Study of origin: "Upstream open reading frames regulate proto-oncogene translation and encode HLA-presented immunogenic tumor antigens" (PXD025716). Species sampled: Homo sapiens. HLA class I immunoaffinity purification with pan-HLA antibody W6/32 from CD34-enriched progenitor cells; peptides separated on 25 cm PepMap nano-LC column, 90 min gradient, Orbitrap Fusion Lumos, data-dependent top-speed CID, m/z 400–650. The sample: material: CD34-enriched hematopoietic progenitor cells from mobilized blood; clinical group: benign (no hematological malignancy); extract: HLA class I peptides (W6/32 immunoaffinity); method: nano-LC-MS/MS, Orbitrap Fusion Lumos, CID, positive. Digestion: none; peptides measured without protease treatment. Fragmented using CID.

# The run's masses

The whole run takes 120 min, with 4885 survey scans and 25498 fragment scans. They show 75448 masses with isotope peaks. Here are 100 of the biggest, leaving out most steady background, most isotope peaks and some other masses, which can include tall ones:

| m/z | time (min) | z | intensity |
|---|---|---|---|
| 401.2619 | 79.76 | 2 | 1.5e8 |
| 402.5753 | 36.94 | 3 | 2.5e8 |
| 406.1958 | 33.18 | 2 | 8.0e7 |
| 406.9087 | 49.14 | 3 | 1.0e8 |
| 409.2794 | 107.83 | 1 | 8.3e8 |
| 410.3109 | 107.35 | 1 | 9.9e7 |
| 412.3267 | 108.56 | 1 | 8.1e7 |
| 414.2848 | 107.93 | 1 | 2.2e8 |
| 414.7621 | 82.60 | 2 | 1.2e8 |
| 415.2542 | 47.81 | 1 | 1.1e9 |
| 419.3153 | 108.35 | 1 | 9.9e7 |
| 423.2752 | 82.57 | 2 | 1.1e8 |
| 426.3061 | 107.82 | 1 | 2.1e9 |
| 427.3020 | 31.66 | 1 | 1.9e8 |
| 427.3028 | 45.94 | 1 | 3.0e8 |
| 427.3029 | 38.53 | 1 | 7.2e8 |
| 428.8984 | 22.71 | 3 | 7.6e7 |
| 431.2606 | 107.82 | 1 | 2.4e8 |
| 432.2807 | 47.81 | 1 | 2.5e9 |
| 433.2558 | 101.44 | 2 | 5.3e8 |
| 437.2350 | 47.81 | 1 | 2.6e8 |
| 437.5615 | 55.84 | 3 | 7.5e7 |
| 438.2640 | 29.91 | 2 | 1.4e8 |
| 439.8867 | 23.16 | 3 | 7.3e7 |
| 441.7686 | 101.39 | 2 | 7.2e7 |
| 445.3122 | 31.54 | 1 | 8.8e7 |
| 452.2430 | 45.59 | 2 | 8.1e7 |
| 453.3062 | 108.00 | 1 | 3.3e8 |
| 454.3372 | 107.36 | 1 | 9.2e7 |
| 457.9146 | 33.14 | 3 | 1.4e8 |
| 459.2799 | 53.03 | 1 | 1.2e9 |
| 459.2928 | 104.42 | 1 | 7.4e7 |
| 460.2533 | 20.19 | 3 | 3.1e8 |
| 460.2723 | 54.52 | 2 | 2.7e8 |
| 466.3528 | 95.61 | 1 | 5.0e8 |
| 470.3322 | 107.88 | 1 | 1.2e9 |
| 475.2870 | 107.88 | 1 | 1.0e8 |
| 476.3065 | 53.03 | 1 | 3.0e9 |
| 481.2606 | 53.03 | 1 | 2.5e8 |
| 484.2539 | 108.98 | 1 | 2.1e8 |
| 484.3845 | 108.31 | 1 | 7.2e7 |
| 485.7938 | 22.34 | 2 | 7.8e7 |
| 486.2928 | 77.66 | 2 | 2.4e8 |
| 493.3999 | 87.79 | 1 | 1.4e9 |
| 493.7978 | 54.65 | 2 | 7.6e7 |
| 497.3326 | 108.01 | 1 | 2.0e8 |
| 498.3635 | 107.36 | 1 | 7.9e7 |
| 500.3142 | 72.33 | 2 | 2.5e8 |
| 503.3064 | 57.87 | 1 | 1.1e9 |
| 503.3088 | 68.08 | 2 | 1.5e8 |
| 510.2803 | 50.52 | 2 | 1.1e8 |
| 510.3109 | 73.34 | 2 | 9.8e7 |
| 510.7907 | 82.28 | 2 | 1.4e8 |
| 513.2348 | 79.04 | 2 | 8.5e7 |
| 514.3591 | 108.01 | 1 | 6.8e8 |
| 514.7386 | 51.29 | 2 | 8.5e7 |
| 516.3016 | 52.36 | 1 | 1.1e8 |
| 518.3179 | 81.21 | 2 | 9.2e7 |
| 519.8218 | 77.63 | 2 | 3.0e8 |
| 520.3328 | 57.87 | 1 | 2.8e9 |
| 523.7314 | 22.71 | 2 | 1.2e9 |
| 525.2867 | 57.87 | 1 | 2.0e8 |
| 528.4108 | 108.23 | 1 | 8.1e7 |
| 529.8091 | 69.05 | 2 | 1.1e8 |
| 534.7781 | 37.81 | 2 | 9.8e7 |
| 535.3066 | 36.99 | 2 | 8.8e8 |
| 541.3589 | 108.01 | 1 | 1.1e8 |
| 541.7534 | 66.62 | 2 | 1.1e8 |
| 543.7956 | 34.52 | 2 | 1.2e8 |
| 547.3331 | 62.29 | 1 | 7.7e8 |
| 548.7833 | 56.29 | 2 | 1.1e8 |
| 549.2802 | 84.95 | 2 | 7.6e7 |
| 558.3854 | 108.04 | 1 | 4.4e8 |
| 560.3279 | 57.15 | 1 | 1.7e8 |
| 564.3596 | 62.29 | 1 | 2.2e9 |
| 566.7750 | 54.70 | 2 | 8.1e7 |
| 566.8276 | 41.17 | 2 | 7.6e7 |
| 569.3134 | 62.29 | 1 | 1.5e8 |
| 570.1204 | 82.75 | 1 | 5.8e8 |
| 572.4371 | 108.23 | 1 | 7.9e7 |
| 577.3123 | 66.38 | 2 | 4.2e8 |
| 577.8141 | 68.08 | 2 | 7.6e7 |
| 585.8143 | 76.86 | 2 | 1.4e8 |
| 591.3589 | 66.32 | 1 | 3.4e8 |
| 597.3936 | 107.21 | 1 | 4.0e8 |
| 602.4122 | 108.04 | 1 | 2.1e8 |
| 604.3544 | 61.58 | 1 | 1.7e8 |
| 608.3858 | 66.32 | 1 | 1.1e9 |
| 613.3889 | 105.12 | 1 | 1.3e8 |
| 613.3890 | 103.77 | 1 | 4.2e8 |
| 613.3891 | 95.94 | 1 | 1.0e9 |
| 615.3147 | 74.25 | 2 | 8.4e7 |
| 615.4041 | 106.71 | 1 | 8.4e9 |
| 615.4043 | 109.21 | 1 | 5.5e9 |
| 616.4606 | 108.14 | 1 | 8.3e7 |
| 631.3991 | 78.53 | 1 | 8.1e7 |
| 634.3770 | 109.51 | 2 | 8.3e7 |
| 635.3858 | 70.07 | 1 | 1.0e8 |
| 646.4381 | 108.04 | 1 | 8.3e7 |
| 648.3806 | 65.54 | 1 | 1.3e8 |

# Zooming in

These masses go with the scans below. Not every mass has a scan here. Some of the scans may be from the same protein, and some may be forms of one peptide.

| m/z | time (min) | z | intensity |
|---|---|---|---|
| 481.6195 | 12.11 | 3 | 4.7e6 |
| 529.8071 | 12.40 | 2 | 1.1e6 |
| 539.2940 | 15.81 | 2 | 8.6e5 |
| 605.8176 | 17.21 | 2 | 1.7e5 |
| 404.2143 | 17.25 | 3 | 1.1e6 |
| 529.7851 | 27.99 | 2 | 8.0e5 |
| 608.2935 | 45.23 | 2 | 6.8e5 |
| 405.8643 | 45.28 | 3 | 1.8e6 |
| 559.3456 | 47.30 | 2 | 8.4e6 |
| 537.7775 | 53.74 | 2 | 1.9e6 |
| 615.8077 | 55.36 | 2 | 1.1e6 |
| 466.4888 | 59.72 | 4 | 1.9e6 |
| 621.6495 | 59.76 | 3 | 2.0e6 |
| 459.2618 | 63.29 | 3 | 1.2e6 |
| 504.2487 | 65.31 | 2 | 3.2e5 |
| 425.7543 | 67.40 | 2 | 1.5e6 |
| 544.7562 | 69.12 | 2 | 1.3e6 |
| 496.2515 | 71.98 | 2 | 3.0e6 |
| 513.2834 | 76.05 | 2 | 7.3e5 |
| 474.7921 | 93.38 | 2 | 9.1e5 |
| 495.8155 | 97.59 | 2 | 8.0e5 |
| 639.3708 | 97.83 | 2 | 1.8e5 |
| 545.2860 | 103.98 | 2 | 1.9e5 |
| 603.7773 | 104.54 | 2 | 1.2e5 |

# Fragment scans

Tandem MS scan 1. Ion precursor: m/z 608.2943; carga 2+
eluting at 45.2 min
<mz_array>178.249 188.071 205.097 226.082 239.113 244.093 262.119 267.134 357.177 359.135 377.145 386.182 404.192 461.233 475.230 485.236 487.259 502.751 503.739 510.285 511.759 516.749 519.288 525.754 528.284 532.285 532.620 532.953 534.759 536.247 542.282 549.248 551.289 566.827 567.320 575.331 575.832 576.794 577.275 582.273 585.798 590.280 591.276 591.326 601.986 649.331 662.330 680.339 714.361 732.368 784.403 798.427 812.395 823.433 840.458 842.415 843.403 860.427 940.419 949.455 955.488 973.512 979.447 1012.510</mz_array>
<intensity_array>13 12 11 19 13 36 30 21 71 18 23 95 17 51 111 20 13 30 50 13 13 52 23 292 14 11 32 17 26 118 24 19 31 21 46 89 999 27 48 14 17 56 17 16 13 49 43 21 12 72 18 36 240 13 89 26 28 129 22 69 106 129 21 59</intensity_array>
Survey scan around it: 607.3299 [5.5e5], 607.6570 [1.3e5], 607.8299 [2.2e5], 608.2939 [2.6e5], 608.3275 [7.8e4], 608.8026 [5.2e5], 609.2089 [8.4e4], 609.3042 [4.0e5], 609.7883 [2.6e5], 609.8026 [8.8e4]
Hits: {"TRYDLYHTF": 0.99}
What each peak is: 267.134 y2+ | 404.192 y3+ | 680.339 y5+ | 536.247 b4+ | 649.331 b5+ | 812.395 b6+ | 949.455 b7+ | 475.230 b7++ | 525.754 b8++ | 386.182 y3-H2O+ | 549.248 y4-H2O+ | 662.330 y5-H2O+ | 940.419 y7-H2O+ | 516.749 b8-H2O++ | 784.403 a6+

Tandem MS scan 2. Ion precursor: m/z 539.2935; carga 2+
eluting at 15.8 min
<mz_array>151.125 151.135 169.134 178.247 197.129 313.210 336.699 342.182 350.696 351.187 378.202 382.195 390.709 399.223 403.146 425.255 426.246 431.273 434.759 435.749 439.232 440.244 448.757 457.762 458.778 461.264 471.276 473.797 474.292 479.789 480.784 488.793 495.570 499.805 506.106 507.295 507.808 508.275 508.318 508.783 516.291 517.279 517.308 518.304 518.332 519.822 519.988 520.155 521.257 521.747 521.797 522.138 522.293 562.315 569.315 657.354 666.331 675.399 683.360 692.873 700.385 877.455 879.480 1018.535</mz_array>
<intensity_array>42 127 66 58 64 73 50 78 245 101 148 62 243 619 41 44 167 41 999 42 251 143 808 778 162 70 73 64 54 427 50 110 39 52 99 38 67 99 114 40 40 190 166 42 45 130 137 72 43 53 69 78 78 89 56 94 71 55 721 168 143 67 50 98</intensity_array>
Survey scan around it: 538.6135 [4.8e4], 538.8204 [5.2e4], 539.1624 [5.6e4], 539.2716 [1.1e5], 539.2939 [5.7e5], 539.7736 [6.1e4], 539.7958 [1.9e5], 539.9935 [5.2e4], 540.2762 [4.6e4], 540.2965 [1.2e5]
Hits: {"RRTTANPVY": 0.99}
What each peak is: 378.202 y3+ | 313.210 b2+ | 700.385 b6+ | 350.696 b6++ | 399.223 b7++ | 448.757 b8++ | 569.315 b5-NH3+ | 683.360 b6-NH3+ | 342.182 b6-NH3++ | 390.709 b7-NH3++ | 879.480 b8-NH3+ | 440.244 b8-NH3++

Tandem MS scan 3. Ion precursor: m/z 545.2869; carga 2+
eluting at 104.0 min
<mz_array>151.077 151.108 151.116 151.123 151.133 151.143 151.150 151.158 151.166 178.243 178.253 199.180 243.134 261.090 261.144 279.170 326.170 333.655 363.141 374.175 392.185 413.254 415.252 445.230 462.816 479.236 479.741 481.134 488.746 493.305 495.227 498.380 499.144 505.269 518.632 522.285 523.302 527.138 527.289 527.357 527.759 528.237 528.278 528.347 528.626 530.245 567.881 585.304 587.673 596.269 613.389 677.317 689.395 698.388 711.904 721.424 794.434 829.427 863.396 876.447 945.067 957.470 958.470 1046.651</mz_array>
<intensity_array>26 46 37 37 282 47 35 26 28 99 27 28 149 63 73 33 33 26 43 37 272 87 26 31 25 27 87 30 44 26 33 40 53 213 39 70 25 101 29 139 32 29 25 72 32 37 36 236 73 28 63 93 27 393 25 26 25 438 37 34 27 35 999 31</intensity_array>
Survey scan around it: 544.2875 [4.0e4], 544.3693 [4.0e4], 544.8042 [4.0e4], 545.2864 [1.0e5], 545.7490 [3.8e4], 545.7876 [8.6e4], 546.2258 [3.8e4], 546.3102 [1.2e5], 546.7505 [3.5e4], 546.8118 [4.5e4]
Hits: {"LLWGDIMEL": 0.99}
What each peak is: 261.144 y2+ | 392.185 y3+ | 505.269 y4+ | 677.317 y6+ | 863.396 y7+ | 413.254 b3+ | 585.304 b5+ | 698.388 b6+ | 829.427 b7+ | 958.470 b8+ | 243.134 y2-H2O+ | 374.175 y3-H2O+ | 199.180 a2+ | 261.090 int ME

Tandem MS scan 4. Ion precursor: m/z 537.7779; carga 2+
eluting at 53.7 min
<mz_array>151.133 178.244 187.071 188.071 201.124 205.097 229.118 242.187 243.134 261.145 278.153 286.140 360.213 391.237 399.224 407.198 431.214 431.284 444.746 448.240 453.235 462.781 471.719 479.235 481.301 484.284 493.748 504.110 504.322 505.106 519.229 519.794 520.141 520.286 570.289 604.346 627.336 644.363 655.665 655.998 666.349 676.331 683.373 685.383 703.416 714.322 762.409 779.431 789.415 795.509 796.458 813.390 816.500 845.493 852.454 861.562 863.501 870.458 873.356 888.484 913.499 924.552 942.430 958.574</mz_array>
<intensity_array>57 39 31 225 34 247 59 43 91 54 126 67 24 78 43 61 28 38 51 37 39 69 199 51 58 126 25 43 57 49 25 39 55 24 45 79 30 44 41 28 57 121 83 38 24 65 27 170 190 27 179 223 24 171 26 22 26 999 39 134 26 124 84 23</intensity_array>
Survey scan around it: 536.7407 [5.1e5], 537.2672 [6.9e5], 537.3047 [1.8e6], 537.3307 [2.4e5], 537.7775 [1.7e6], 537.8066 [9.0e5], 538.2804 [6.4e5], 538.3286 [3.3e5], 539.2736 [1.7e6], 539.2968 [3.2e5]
Hits: {"GEVIKDDIW": 0.99}
What each peak is: 205.097 y1+ | 676.331 y5+ | 789.415 y6+ | 888.484 y7+ | 444.746 y7++ | 187.071 b2+ | 286.140 b3+ | 399.224 b4+ | 870.458 b8+ | 852.454 b8-H2O+
Probably co-isolated: VENNLILKM (2+, m/z 537.30): 229.118 b2+ | 278.153 y2+ | 391.237 y3+ | 504.322 y4+ | 570.289 b5+ | 683.373 b6+ | 796.458 b7+ | 845.493 y7+ | 924.552 b8+

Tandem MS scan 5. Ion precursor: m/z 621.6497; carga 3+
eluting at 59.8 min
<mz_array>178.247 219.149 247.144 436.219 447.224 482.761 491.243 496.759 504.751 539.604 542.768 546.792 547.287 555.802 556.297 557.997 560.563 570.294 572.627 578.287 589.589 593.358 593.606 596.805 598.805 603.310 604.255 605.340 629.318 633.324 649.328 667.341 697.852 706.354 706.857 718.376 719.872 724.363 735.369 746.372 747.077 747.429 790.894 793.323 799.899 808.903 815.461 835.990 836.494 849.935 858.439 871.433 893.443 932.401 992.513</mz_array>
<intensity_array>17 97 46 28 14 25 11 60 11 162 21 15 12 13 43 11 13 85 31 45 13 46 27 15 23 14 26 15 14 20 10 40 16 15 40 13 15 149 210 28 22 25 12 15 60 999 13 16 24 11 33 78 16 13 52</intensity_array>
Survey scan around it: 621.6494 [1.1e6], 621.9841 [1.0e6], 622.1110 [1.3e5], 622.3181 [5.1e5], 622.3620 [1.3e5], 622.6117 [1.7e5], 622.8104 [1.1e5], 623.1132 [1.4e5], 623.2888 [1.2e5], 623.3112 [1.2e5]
Hits: {"FVFGFRTHFGGGKTTGF": 0.99}
What each peak is: 667.341 y7+ | 724.363 y8+ | 871.433 y9+ | 436.219 y9++ | 504.751 y10++ | 633.324 y12++ | 706.857 y13++ | 735.369 y14++ | 808.903 y15++ | 539.604 y15+++ | 858.439 y16++ | 572.627 y16+++ | 247.144 b2+ | 992.513 b8+ | 496.759 b8++ | 570.294 b9++ | 598.805 b10++ | 719.872 b13++ | 649.328 y7-H2O+ | 706.354 y8-H2O+ | 697.852 y13-H2O++ | 799.899 y15-H2O++ | 219.149 a2+

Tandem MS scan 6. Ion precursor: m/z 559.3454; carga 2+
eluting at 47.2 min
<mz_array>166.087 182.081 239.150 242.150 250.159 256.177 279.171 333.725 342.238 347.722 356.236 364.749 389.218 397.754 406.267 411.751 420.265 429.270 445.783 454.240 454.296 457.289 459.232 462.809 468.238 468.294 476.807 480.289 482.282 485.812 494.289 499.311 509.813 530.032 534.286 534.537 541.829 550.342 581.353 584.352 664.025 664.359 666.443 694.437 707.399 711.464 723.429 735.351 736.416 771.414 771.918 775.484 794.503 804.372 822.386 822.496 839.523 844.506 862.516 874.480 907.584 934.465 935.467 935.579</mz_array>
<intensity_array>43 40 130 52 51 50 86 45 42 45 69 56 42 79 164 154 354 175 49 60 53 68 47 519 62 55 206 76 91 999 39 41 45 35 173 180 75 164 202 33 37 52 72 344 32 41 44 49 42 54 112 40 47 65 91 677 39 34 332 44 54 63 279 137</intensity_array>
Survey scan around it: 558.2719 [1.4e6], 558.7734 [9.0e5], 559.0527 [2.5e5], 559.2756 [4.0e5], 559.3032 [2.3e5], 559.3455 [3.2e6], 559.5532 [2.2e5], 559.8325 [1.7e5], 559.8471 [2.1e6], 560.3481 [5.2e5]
Hits: {"VRSRVLQLF": 0.99}
What each peak is: 166.087 y1+ | 279.171 y2+ | 775.484 y6+ | 862.516 y7+ | 509.813 y8++ | 256.177 b2+ | 499.311 b4+ | 250.159 b4++ | 711.464 b6+ | 356.236 b6++ | 839.523 b7+ | 420.265 b7++ | 476.807 b8++ | 389.218 y3-H2O+ | 844.506 y7-H2O+ | 239.150 b2-NH3+ | 482.282 b4-NH3+ | 581.353 b5-NH3+ | 694.437 b6-NH3+ | 347.722 b6-NH3++ | 822.496 b7-NH3+ | 411.751 b7-NH3++ | 935.579 b8-NH3+ | 468.294 b8-NH3++ | 550.342 prec-H2O++ | 242.150 int LQ

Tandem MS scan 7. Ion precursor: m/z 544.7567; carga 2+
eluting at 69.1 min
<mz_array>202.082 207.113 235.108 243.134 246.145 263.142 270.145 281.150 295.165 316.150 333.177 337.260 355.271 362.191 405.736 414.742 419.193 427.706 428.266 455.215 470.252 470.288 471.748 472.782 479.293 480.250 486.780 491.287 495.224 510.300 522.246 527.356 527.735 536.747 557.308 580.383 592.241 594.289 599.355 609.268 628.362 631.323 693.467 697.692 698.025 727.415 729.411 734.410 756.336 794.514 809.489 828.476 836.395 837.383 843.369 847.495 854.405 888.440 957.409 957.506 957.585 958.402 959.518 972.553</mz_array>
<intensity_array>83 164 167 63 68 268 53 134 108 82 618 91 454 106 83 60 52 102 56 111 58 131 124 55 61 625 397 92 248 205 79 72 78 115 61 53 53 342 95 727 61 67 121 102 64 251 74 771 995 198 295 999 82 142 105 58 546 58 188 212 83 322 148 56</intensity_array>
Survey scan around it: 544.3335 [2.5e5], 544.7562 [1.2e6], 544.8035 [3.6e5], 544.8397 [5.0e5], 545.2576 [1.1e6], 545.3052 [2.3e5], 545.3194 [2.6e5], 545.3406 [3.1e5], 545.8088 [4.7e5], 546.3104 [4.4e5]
Hits: {"AYPYNFSNL": 0.99}
What each peak is: 246.145 y2+ | 333.177 y3+ | 480.250 y4+ | 594.289 y5+ | 854.405 y7+ | 235.108 b2+ | 495.224 b4+ | 609.268 b5+ | 756.336 b6+ | 843.369 b7+ | 957.409 b8+ | 316.150 y3-NH3+ | 836.395 y7-H2O+ | 837.383 y7-NH3+ | 592.241 b5-NH3+ | 207.113 a2+ | 202.082 int SN

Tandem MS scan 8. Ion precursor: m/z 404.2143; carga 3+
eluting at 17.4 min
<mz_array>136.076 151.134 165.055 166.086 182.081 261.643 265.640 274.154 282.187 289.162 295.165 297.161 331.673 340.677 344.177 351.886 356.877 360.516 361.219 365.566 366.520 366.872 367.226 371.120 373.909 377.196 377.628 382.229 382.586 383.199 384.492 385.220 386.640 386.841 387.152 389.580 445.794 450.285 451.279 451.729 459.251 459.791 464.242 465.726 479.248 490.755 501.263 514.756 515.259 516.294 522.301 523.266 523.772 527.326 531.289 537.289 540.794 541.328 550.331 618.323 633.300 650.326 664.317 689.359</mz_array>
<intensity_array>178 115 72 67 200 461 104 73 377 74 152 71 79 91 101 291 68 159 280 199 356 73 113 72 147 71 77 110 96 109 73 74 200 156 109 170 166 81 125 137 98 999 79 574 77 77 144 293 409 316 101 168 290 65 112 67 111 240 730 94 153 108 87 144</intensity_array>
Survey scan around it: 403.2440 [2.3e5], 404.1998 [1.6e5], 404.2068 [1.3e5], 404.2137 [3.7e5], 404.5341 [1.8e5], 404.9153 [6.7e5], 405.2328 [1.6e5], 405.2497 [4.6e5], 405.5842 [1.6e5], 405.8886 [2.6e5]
Hits: {"HRLDASENRL": 0.90}
What each peak is: 531.289 y4+ | 618.323 y5+ | 689.359 y6+ | 537.289 y9++ | 261.643 b4++ | 297.161 b5++ | 340.677 b6++ | 385.220 y3-NH3+ | 331.673 b6-H2O++

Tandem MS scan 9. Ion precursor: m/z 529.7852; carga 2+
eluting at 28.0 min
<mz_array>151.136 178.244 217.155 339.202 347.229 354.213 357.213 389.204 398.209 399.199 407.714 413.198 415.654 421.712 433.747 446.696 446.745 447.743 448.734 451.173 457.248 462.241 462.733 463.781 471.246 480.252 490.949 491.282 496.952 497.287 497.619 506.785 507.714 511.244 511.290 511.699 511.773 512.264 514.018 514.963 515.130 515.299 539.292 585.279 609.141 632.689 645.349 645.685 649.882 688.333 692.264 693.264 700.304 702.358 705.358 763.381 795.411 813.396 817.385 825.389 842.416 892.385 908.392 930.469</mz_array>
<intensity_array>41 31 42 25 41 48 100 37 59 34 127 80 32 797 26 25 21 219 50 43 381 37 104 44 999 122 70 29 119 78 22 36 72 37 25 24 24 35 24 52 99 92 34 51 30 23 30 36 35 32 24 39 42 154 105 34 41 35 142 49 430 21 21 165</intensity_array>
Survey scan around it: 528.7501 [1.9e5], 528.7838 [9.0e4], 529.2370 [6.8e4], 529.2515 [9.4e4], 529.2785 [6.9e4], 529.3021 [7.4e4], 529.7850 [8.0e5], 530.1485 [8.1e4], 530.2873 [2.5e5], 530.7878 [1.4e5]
Hits: {"KLDYGQHVV": 0.99}
What each peak is: 217.155 y2+ | 354.213 y3+ | 539.292 y5+ | 702.358 y6+ | 817.385 y7+ | 930.469 y8+ | 357.213 b3+ | 705.358 b6+ | 842.416 b7+ | 421.712 b7++ | 471.246 b8++ | 339.202 b3-H2O+ | 688.333 b6-NH3+ | 825.389 b7-NH3+ | 413.198 b7-NH3++ | 462.241 b8-H2O++ | 462.733 b8-NH3++

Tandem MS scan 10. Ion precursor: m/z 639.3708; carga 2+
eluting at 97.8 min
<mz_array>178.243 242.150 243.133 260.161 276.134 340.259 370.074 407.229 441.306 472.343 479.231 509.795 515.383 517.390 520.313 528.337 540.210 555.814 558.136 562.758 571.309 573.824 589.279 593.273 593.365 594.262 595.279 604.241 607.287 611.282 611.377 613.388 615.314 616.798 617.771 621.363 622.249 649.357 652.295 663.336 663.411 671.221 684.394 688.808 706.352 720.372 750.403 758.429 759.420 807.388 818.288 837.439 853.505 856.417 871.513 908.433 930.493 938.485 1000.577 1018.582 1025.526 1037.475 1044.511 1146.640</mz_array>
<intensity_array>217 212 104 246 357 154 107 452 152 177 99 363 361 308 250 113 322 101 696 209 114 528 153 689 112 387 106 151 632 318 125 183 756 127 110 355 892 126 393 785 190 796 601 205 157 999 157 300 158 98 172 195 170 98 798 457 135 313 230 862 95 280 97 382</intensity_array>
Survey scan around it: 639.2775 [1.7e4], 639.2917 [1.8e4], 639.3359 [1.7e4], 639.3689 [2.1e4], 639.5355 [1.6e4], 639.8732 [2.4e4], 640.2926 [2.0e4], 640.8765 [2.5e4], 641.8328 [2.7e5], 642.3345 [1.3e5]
Hits: {"ILLTSTELFQL": 0.99}
What each peak is: 260.161 y2+ | 407.229 y3+ | 520.313 y4+ | 649.357 y5+ | 750.403 y6+ | 837.439 y7+ | 938.485 y8+ | 340.259 b3+ | 441.306 b4+ | 528.337 b5+ | 758.429 b7+ | 871.513 b8+ | 1018.582 b9+ | 1146.640 b10+ | 242.150 y2-H2O+ | 243.133 y2-NH3+ | 611.377 b6-H2O+ | 853.505 b8-H2O+ | 1000.577 b9-H2O+
Probably co-isolated: AEFPGLPEALSF (2+, m/z 639.32): 615.314 b6+ | 663.336 y6+ | 930.493 y9+ | 1025.526 b10+

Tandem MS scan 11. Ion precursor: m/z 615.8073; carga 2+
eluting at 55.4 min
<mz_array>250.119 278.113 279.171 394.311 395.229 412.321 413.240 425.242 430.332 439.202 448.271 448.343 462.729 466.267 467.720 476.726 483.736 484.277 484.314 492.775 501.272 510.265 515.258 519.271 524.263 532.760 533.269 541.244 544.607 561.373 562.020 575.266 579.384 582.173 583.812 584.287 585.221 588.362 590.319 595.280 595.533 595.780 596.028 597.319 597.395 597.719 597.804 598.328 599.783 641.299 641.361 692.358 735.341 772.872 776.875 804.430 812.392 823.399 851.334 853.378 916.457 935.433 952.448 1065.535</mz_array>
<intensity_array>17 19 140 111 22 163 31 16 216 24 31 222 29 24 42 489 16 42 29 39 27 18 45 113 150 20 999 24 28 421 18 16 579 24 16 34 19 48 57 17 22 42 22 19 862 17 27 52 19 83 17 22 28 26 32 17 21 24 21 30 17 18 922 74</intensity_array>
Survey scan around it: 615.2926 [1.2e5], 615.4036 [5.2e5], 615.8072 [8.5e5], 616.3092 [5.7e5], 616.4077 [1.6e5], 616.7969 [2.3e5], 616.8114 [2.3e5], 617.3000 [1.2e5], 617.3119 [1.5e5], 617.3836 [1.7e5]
Hits: {"M[Oxidation]YKTTPDVIF": 0.99}
What each peak is: 279.171 y2+ | 590.319 y5+ | 439.202 b3+ | 641.299 b5+ | 853.378 b7+ | 952.448 b8+ | 476.726 b8++ | 1065.535 b9+ | 533.269 b9++ | 467.720 b8-H2O++ | 524.263 b9-H2O++ | 583.812 prec-CH4SO++ | 425.242 int PDVI

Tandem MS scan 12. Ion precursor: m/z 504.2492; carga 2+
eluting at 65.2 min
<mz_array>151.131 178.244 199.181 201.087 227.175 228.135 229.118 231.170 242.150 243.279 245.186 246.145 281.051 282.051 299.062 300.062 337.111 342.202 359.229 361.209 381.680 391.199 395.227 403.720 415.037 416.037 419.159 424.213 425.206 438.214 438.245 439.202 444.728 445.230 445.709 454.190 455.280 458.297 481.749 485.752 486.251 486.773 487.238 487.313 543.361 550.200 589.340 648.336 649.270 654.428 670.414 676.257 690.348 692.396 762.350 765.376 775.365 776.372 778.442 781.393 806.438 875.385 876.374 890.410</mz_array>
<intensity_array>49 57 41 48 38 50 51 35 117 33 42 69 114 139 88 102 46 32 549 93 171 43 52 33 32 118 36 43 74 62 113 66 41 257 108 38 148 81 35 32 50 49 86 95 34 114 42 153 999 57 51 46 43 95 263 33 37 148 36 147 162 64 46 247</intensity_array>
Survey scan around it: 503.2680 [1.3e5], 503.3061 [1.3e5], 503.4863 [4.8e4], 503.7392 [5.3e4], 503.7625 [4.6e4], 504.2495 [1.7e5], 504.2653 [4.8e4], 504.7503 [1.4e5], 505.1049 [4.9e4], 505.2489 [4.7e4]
Hits: {"AM[Oxidation]AEMVLQV": 0.95}
What each peak is: 246.145 y2+ | 359.229 y3+ | 458.297 y4+ | 589.340 y5+ | 419.159 b4+ | 550.200 b5+ | 649.270 b6+ | 762.350 b7+ | 890.410 b8+ | 228.135 y2-H2O+ | 229.118 y2-NH3+ | 342.202 y3-NH3+

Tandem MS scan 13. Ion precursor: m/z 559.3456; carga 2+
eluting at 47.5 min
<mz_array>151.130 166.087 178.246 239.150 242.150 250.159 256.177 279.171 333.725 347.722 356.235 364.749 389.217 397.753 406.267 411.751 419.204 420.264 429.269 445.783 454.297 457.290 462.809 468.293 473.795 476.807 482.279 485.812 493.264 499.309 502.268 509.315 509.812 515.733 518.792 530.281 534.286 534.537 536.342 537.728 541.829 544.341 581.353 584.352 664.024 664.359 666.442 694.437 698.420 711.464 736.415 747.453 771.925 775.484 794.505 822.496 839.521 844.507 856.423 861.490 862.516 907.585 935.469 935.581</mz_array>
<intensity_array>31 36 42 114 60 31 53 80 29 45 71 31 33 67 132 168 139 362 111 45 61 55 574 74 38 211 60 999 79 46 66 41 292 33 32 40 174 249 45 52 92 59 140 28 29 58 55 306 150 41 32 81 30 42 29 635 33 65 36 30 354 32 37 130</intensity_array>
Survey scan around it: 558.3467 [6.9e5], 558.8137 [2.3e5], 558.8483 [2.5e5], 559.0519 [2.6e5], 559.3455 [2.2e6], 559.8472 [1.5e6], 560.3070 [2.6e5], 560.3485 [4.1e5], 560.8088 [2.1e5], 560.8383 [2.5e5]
The same precursor as scan 6 and at about the same time. Shared peaks include scan 6's b7+, b7++, b8++, y1+, y2+, y6+, y7+ and y8++.
Hits: {"VRSRVLQLF": 0.99}
What each peak is: 166.087 y1+ | 279.171 y2+ | 775.484 y6+ | 862.516 y7+ | 509.812 y8++ | 256.177 b2+ | 499.309 b4+ | 250.159 b4++ | 711.464 b6+ | 356.235 b6++ | 839.521 b7+ | 420.264 b7++ | 476.807 b8++ | 389.217 y3-H2O+ | 844.507 y7-H2O+ | 239.150 b2-NH3+ | 482.279 b4-NH3+ | 581.353 b5-NH3+ | 694.437 b6-NH3+ | 347.722 b6-NH3++ | 822.496 b7-NH3+ | 411.751 b7-NH3++ | 935.581 b8-NH3+ | 468.293 b8-NH3++ | 242.150 int LQ

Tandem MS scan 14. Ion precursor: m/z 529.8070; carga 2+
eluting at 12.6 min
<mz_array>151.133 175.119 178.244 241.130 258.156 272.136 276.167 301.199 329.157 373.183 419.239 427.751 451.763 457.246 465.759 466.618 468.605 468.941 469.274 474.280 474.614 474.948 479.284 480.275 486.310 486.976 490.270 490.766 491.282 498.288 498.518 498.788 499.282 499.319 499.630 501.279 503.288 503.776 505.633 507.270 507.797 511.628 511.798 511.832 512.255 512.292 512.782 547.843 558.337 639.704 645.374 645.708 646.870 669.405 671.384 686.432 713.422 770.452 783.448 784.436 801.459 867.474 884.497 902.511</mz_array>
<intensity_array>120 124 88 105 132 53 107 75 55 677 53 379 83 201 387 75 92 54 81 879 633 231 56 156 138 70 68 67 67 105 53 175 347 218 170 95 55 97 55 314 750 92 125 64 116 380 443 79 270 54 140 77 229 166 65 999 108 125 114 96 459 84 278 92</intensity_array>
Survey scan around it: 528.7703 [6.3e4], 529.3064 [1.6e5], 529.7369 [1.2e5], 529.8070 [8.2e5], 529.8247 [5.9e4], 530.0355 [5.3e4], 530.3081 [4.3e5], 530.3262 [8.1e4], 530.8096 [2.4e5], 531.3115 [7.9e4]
Hits: {"TRDKGLVNR": 0.99}
What each peak is: 175.119 y1+ | 558.337 y5+ | 686.432 y6+ | 801.459 y7+ | 479.284 y8++ | 258.156 b2+ | 373.183 b3+ | 501.279 b4+ | 671.384 b6+ | 770.452 b7+ | 884.497 b8+ | 272.136 y2-NH3+ | 669.405 y6-NH3+ | 783.448 y7-H2O+ | 784.436 y7-NH3+ | 241.130 b2-NH3+ | 867.474 b8-NH3+

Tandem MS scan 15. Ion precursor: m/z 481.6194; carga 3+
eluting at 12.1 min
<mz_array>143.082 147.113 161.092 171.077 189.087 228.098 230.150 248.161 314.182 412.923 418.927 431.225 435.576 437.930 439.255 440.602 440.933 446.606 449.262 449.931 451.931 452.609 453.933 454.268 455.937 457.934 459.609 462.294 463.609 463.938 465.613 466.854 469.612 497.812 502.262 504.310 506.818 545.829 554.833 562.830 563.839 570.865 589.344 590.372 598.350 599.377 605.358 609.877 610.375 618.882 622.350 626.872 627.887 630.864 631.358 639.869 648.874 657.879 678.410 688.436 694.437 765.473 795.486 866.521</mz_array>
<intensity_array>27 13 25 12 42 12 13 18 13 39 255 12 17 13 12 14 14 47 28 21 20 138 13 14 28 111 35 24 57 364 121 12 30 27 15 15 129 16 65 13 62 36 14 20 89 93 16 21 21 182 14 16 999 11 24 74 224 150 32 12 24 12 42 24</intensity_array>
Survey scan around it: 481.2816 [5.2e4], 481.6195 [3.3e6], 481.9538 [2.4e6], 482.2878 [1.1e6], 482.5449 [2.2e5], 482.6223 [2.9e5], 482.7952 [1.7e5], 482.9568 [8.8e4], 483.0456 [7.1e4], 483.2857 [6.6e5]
Hits: unknown

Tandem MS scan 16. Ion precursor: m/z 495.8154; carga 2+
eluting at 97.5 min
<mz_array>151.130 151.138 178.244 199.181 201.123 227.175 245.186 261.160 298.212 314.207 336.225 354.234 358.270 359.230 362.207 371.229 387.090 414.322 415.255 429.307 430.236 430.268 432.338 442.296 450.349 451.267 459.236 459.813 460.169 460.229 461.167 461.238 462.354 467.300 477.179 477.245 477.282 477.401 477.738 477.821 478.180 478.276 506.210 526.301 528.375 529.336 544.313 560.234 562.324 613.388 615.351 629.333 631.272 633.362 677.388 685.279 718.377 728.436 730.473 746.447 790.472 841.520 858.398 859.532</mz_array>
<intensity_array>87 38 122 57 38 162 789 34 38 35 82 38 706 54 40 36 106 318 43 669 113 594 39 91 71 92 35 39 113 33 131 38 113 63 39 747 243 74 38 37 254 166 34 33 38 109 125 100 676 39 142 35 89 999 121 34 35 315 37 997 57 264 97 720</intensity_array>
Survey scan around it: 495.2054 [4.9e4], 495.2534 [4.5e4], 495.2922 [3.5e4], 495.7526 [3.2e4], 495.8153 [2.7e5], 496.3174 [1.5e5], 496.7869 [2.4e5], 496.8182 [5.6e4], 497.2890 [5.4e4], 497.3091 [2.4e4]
Hits: {"FLTTVAILL": 0.99}
What each peak is: 245.186 y2+ | 358.270 y3+ | 429.307 y4+ | 528.375 y5+ | 730.473 y7+ | 261.160 b2+ | 362.207 b3+ | 562.324 b5+ | 633.362 b6+ | 746.447 b7+ | 859.532 b8+ | 227.175 y2-H2O+ | 544.313 b5-H2O+ | 615.351 b6-H2O+ | 728.436 b7-H2O+ | 841.520 b8-H2O+ | 201.123 int TV | 298.212 int AIL | 415.255 int LTTV

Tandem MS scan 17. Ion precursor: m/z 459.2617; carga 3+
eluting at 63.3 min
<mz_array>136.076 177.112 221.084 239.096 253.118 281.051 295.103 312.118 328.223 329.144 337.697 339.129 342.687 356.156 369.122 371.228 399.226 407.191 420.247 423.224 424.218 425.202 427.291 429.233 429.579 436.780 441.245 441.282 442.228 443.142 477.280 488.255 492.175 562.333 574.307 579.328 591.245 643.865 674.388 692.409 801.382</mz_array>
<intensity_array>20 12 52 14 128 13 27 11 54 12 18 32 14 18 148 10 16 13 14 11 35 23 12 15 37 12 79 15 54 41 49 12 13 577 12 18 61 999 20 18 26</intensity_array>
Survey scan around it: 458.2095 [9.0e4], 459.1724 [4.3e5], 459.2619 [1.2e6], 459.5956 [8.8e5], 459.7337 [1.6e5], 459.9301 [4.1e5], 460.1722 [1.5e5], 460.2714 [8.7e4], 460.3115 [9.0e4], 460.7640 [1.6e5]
Hits: {"GLREDLLRGIYA": 0.90}
What each peak is: 253.118 y2+ | 423.224 y4+ | 579.328 y5+ | 692.409 y6+ | 342.687 b6++ | 399.226 b7++ | 477.280 b8++ | 562.333 b10++ | 643.865 b11++ | 136.076 Imm-Y
Probably co-isolated: SMSADVPLV (2+, m/z 459.73): 328.223 y3+ | 427.291 y4+ | 492.175 b5+ | 591.245 b6+ | 801.382 b8+

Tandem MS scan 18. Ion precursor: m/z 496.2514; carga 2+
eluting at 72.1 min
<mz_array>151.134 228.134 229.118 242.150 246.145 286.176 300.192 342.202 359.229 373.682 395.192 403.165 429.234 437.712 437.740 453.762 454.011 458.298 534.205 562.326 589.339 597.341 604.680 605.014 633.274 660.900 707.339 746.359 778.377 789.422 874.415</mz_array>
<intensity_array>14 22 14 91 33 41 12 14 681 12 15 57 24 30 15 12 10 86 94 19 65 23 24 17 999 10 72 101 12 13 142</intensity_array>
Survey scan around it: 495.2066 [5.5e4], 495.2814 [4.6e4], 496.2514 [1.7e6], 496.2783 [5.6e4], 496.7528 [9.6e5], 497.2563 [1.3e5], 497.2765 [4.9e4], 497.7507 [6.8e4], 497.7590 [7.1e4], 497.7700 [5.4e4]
Against scan 12, the neutral mass is about 16.00 Da lighter. Shared peaks include that scan's y2+, y3+, y4+ and y5+. Shifted by that mass: that scan's b4+ to 403.165, b5+ to 534.205, b6+ to 633.274, b7+ to 746.359, b8+ to 874.415.
Hits: {"AMAEMVLQV": 0.99}
What each peak is: 246.145 y2+ | 359.229 y3+ | 458.298 y4+ | 589.339 y5+ | 789.422 y7+ | 403.165 b4+ | 534.205 b5+ | 633.274 b6+ | 746.359 b7+ | 874.415 b8+ | 228.134 y2-H2O+ | 229.118 y2-NH3+ | 342.202 y3-NH3+ | 242.150 int LQ

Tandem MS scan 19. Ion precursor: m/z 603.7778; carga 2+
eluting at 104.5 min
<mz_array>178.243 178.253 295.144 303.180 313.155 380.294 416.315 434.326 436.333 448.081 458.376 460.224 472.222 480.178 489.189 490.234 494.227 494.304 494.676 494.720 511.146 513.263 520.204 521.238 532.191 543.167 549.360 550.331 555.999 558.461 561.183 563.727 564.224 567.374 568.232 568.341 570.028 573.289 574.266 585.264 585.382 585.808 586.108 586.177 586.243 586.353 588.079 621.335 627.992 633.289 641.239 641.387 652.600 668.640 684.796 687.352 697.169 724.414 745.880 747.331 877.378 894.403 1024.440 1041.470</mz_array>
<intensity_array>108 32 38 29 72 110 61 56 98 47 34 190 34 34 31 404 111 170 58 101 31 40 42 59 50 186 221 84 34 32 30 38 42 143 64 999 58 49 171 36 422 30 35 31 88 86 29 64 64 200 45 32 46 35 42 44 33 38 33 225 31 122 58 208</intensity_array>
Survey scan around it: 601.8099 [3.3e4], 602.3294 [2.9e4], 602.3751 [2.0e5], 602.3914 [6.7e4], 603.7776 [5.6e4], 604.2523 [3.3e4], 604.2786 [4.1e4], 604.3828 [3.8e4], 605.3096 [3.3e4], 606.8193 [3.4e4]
Hits: {"NFEELNFFF": 0.99}
What each peak is: 313.155 y2+ | 460.224 y3+ | 574.266 y4+ | 687.352 y5+ | 520.204 b4+ | 633.289 b5+ | 747.331 b6+ | 894.403 b7+ | 1041.470 b8+ | 295.144 y2-H2O+ | 877.378 b7-NH3+ | 1024.440 b8-NH3+

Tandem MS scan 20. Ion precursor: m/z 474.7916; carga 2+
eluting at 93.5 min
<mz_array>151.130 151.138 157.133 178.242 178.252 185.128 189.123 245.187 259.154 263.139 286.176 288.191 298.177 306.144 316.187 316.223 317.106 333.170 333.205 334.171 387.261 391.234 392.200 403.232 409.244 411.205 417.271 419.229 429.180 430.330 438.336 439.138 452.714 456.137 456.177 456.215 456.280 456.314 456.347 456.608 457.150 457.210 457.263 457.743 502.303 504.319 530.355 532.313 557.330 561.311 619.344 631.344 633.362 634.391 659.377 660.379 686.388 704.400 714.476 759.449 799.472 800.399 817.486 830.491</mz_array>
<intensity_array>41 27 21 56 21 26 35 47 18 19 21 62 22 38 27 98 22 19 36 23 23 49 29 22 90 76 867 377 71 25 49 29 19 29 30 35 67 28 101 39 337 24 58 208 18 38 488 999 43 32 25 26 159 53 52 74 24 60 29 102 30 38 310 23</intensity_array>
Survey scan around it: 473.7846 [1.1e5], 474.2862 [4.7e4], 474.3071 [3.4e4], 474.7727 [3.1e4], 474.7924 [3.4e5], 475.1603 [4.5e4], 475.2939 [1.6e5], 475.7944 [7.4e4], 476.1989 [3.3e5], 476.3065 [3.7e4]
Hits: {"AYAIITALL": 0.95}
What each peak is: 245.187 y2+ | 316.223 y3+ | 417.271 y4+ | 530.355 y5+ | 714.476 y7+ | 306.144 b3+ | 419.229 b4+ | 532.313 b5+ | 633.362 b6+ | 704.400 b7+ | 817.486 b8+ | 686.388 b7-H2O+ | 799.472 b8-H2O+ | 391.234 a4+ | 504.319 a5+ | 157.133 int AI-CO | 185.128 int AI | 286.176 int ITA

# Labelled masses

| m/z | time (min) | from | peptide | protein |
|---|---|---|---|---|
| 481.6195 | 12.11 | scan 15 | not assigned | - |
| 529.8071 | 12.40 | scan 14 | TRDKGLVNR | YLPM1 |
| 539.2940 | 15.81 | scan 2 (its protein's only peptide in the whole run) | RRTTANPVY | PHF21A (rests on one peptide) |
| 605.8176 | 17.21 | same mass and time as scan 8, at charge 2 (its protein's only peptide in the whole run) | HRLDASENRL | AFF1 (rests on one peptide) |
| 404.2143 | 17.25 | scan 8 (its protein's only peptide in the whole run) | HRLDASENRL | AFF1 (rests on one peptide) |
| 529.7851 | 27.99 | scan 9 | KLDYGQHVV | EIF4A3 |
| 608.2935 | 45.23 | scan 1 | TRYDLYHTF | TMEM147 |
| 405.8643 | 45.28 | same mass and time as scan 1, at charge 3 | TRYDLYHTF | TMEM147 |
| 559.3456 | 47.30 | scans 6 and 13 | VRSRVLQLF | NCAPD2 |
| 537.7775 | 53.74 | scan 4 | GEVIKDDIW | SET |
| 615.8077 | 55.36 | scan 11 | M[Oxidation]YKTTPDVIF | RPS24 |
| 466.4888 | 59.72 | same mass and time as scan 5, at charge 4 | FVFGFRTHFGGGKTTGF | RPS24 |
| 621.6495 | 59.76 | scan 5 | FVFGFRTHFGGGKTTGF | RPS24 |
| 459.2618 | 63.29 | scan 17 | GLREDLLRGIYA | EIF4A3 |
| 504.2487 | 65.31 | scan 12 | AM[Oxidation]AEMVLQV | NCAPD2 |
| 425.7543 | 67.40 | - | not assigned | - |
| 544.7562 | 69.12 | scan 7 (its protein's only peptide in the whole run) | AYPYNFSNL | ZBTB4 (rests on one peptide) |
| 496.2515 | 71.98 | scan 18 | AMAEMVLQV | NCAPD2 |
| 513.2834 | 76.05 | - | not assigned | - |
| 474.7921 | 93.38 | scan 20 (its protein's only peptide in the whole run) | AYAIITALL | SLC9A9 (rests on one peptide) |
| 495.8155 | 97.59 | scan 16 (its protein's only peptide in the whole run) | FLTTVAILL | MPHOSPH8 (rests on one peptide) |
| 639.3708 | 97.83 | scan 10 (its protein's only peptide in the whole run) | ILLTSTELFQL | VAC14 (rests on one peptide) |
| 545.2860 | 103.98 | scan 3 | LLWGDIMEL | DDX50 |
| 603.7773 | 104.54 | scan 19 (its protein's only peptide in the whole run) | NFEELNFFF | UAP1 (rests on one peptide) |

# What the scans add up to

- Scans 5 and 11: 2 peptides of Small ribosomal subunit protein eS24 (RPS24, P62847). These scans cover residues 47-72 of its 133 residues.
- Scans 6, 12, 13 and 18: 2 peptides of Condensin complex subunit 1 (NCAPD2, Q15021). These scans cover residues 340-348 and 380-388 of its 1401 residues.
- Scans 9 and 17: 2 peptides of Eukaryotic initiation factor 4A-III (EIF4A3, P38919). These scans cover residues 44-55 and 152-160 of its 411 residues.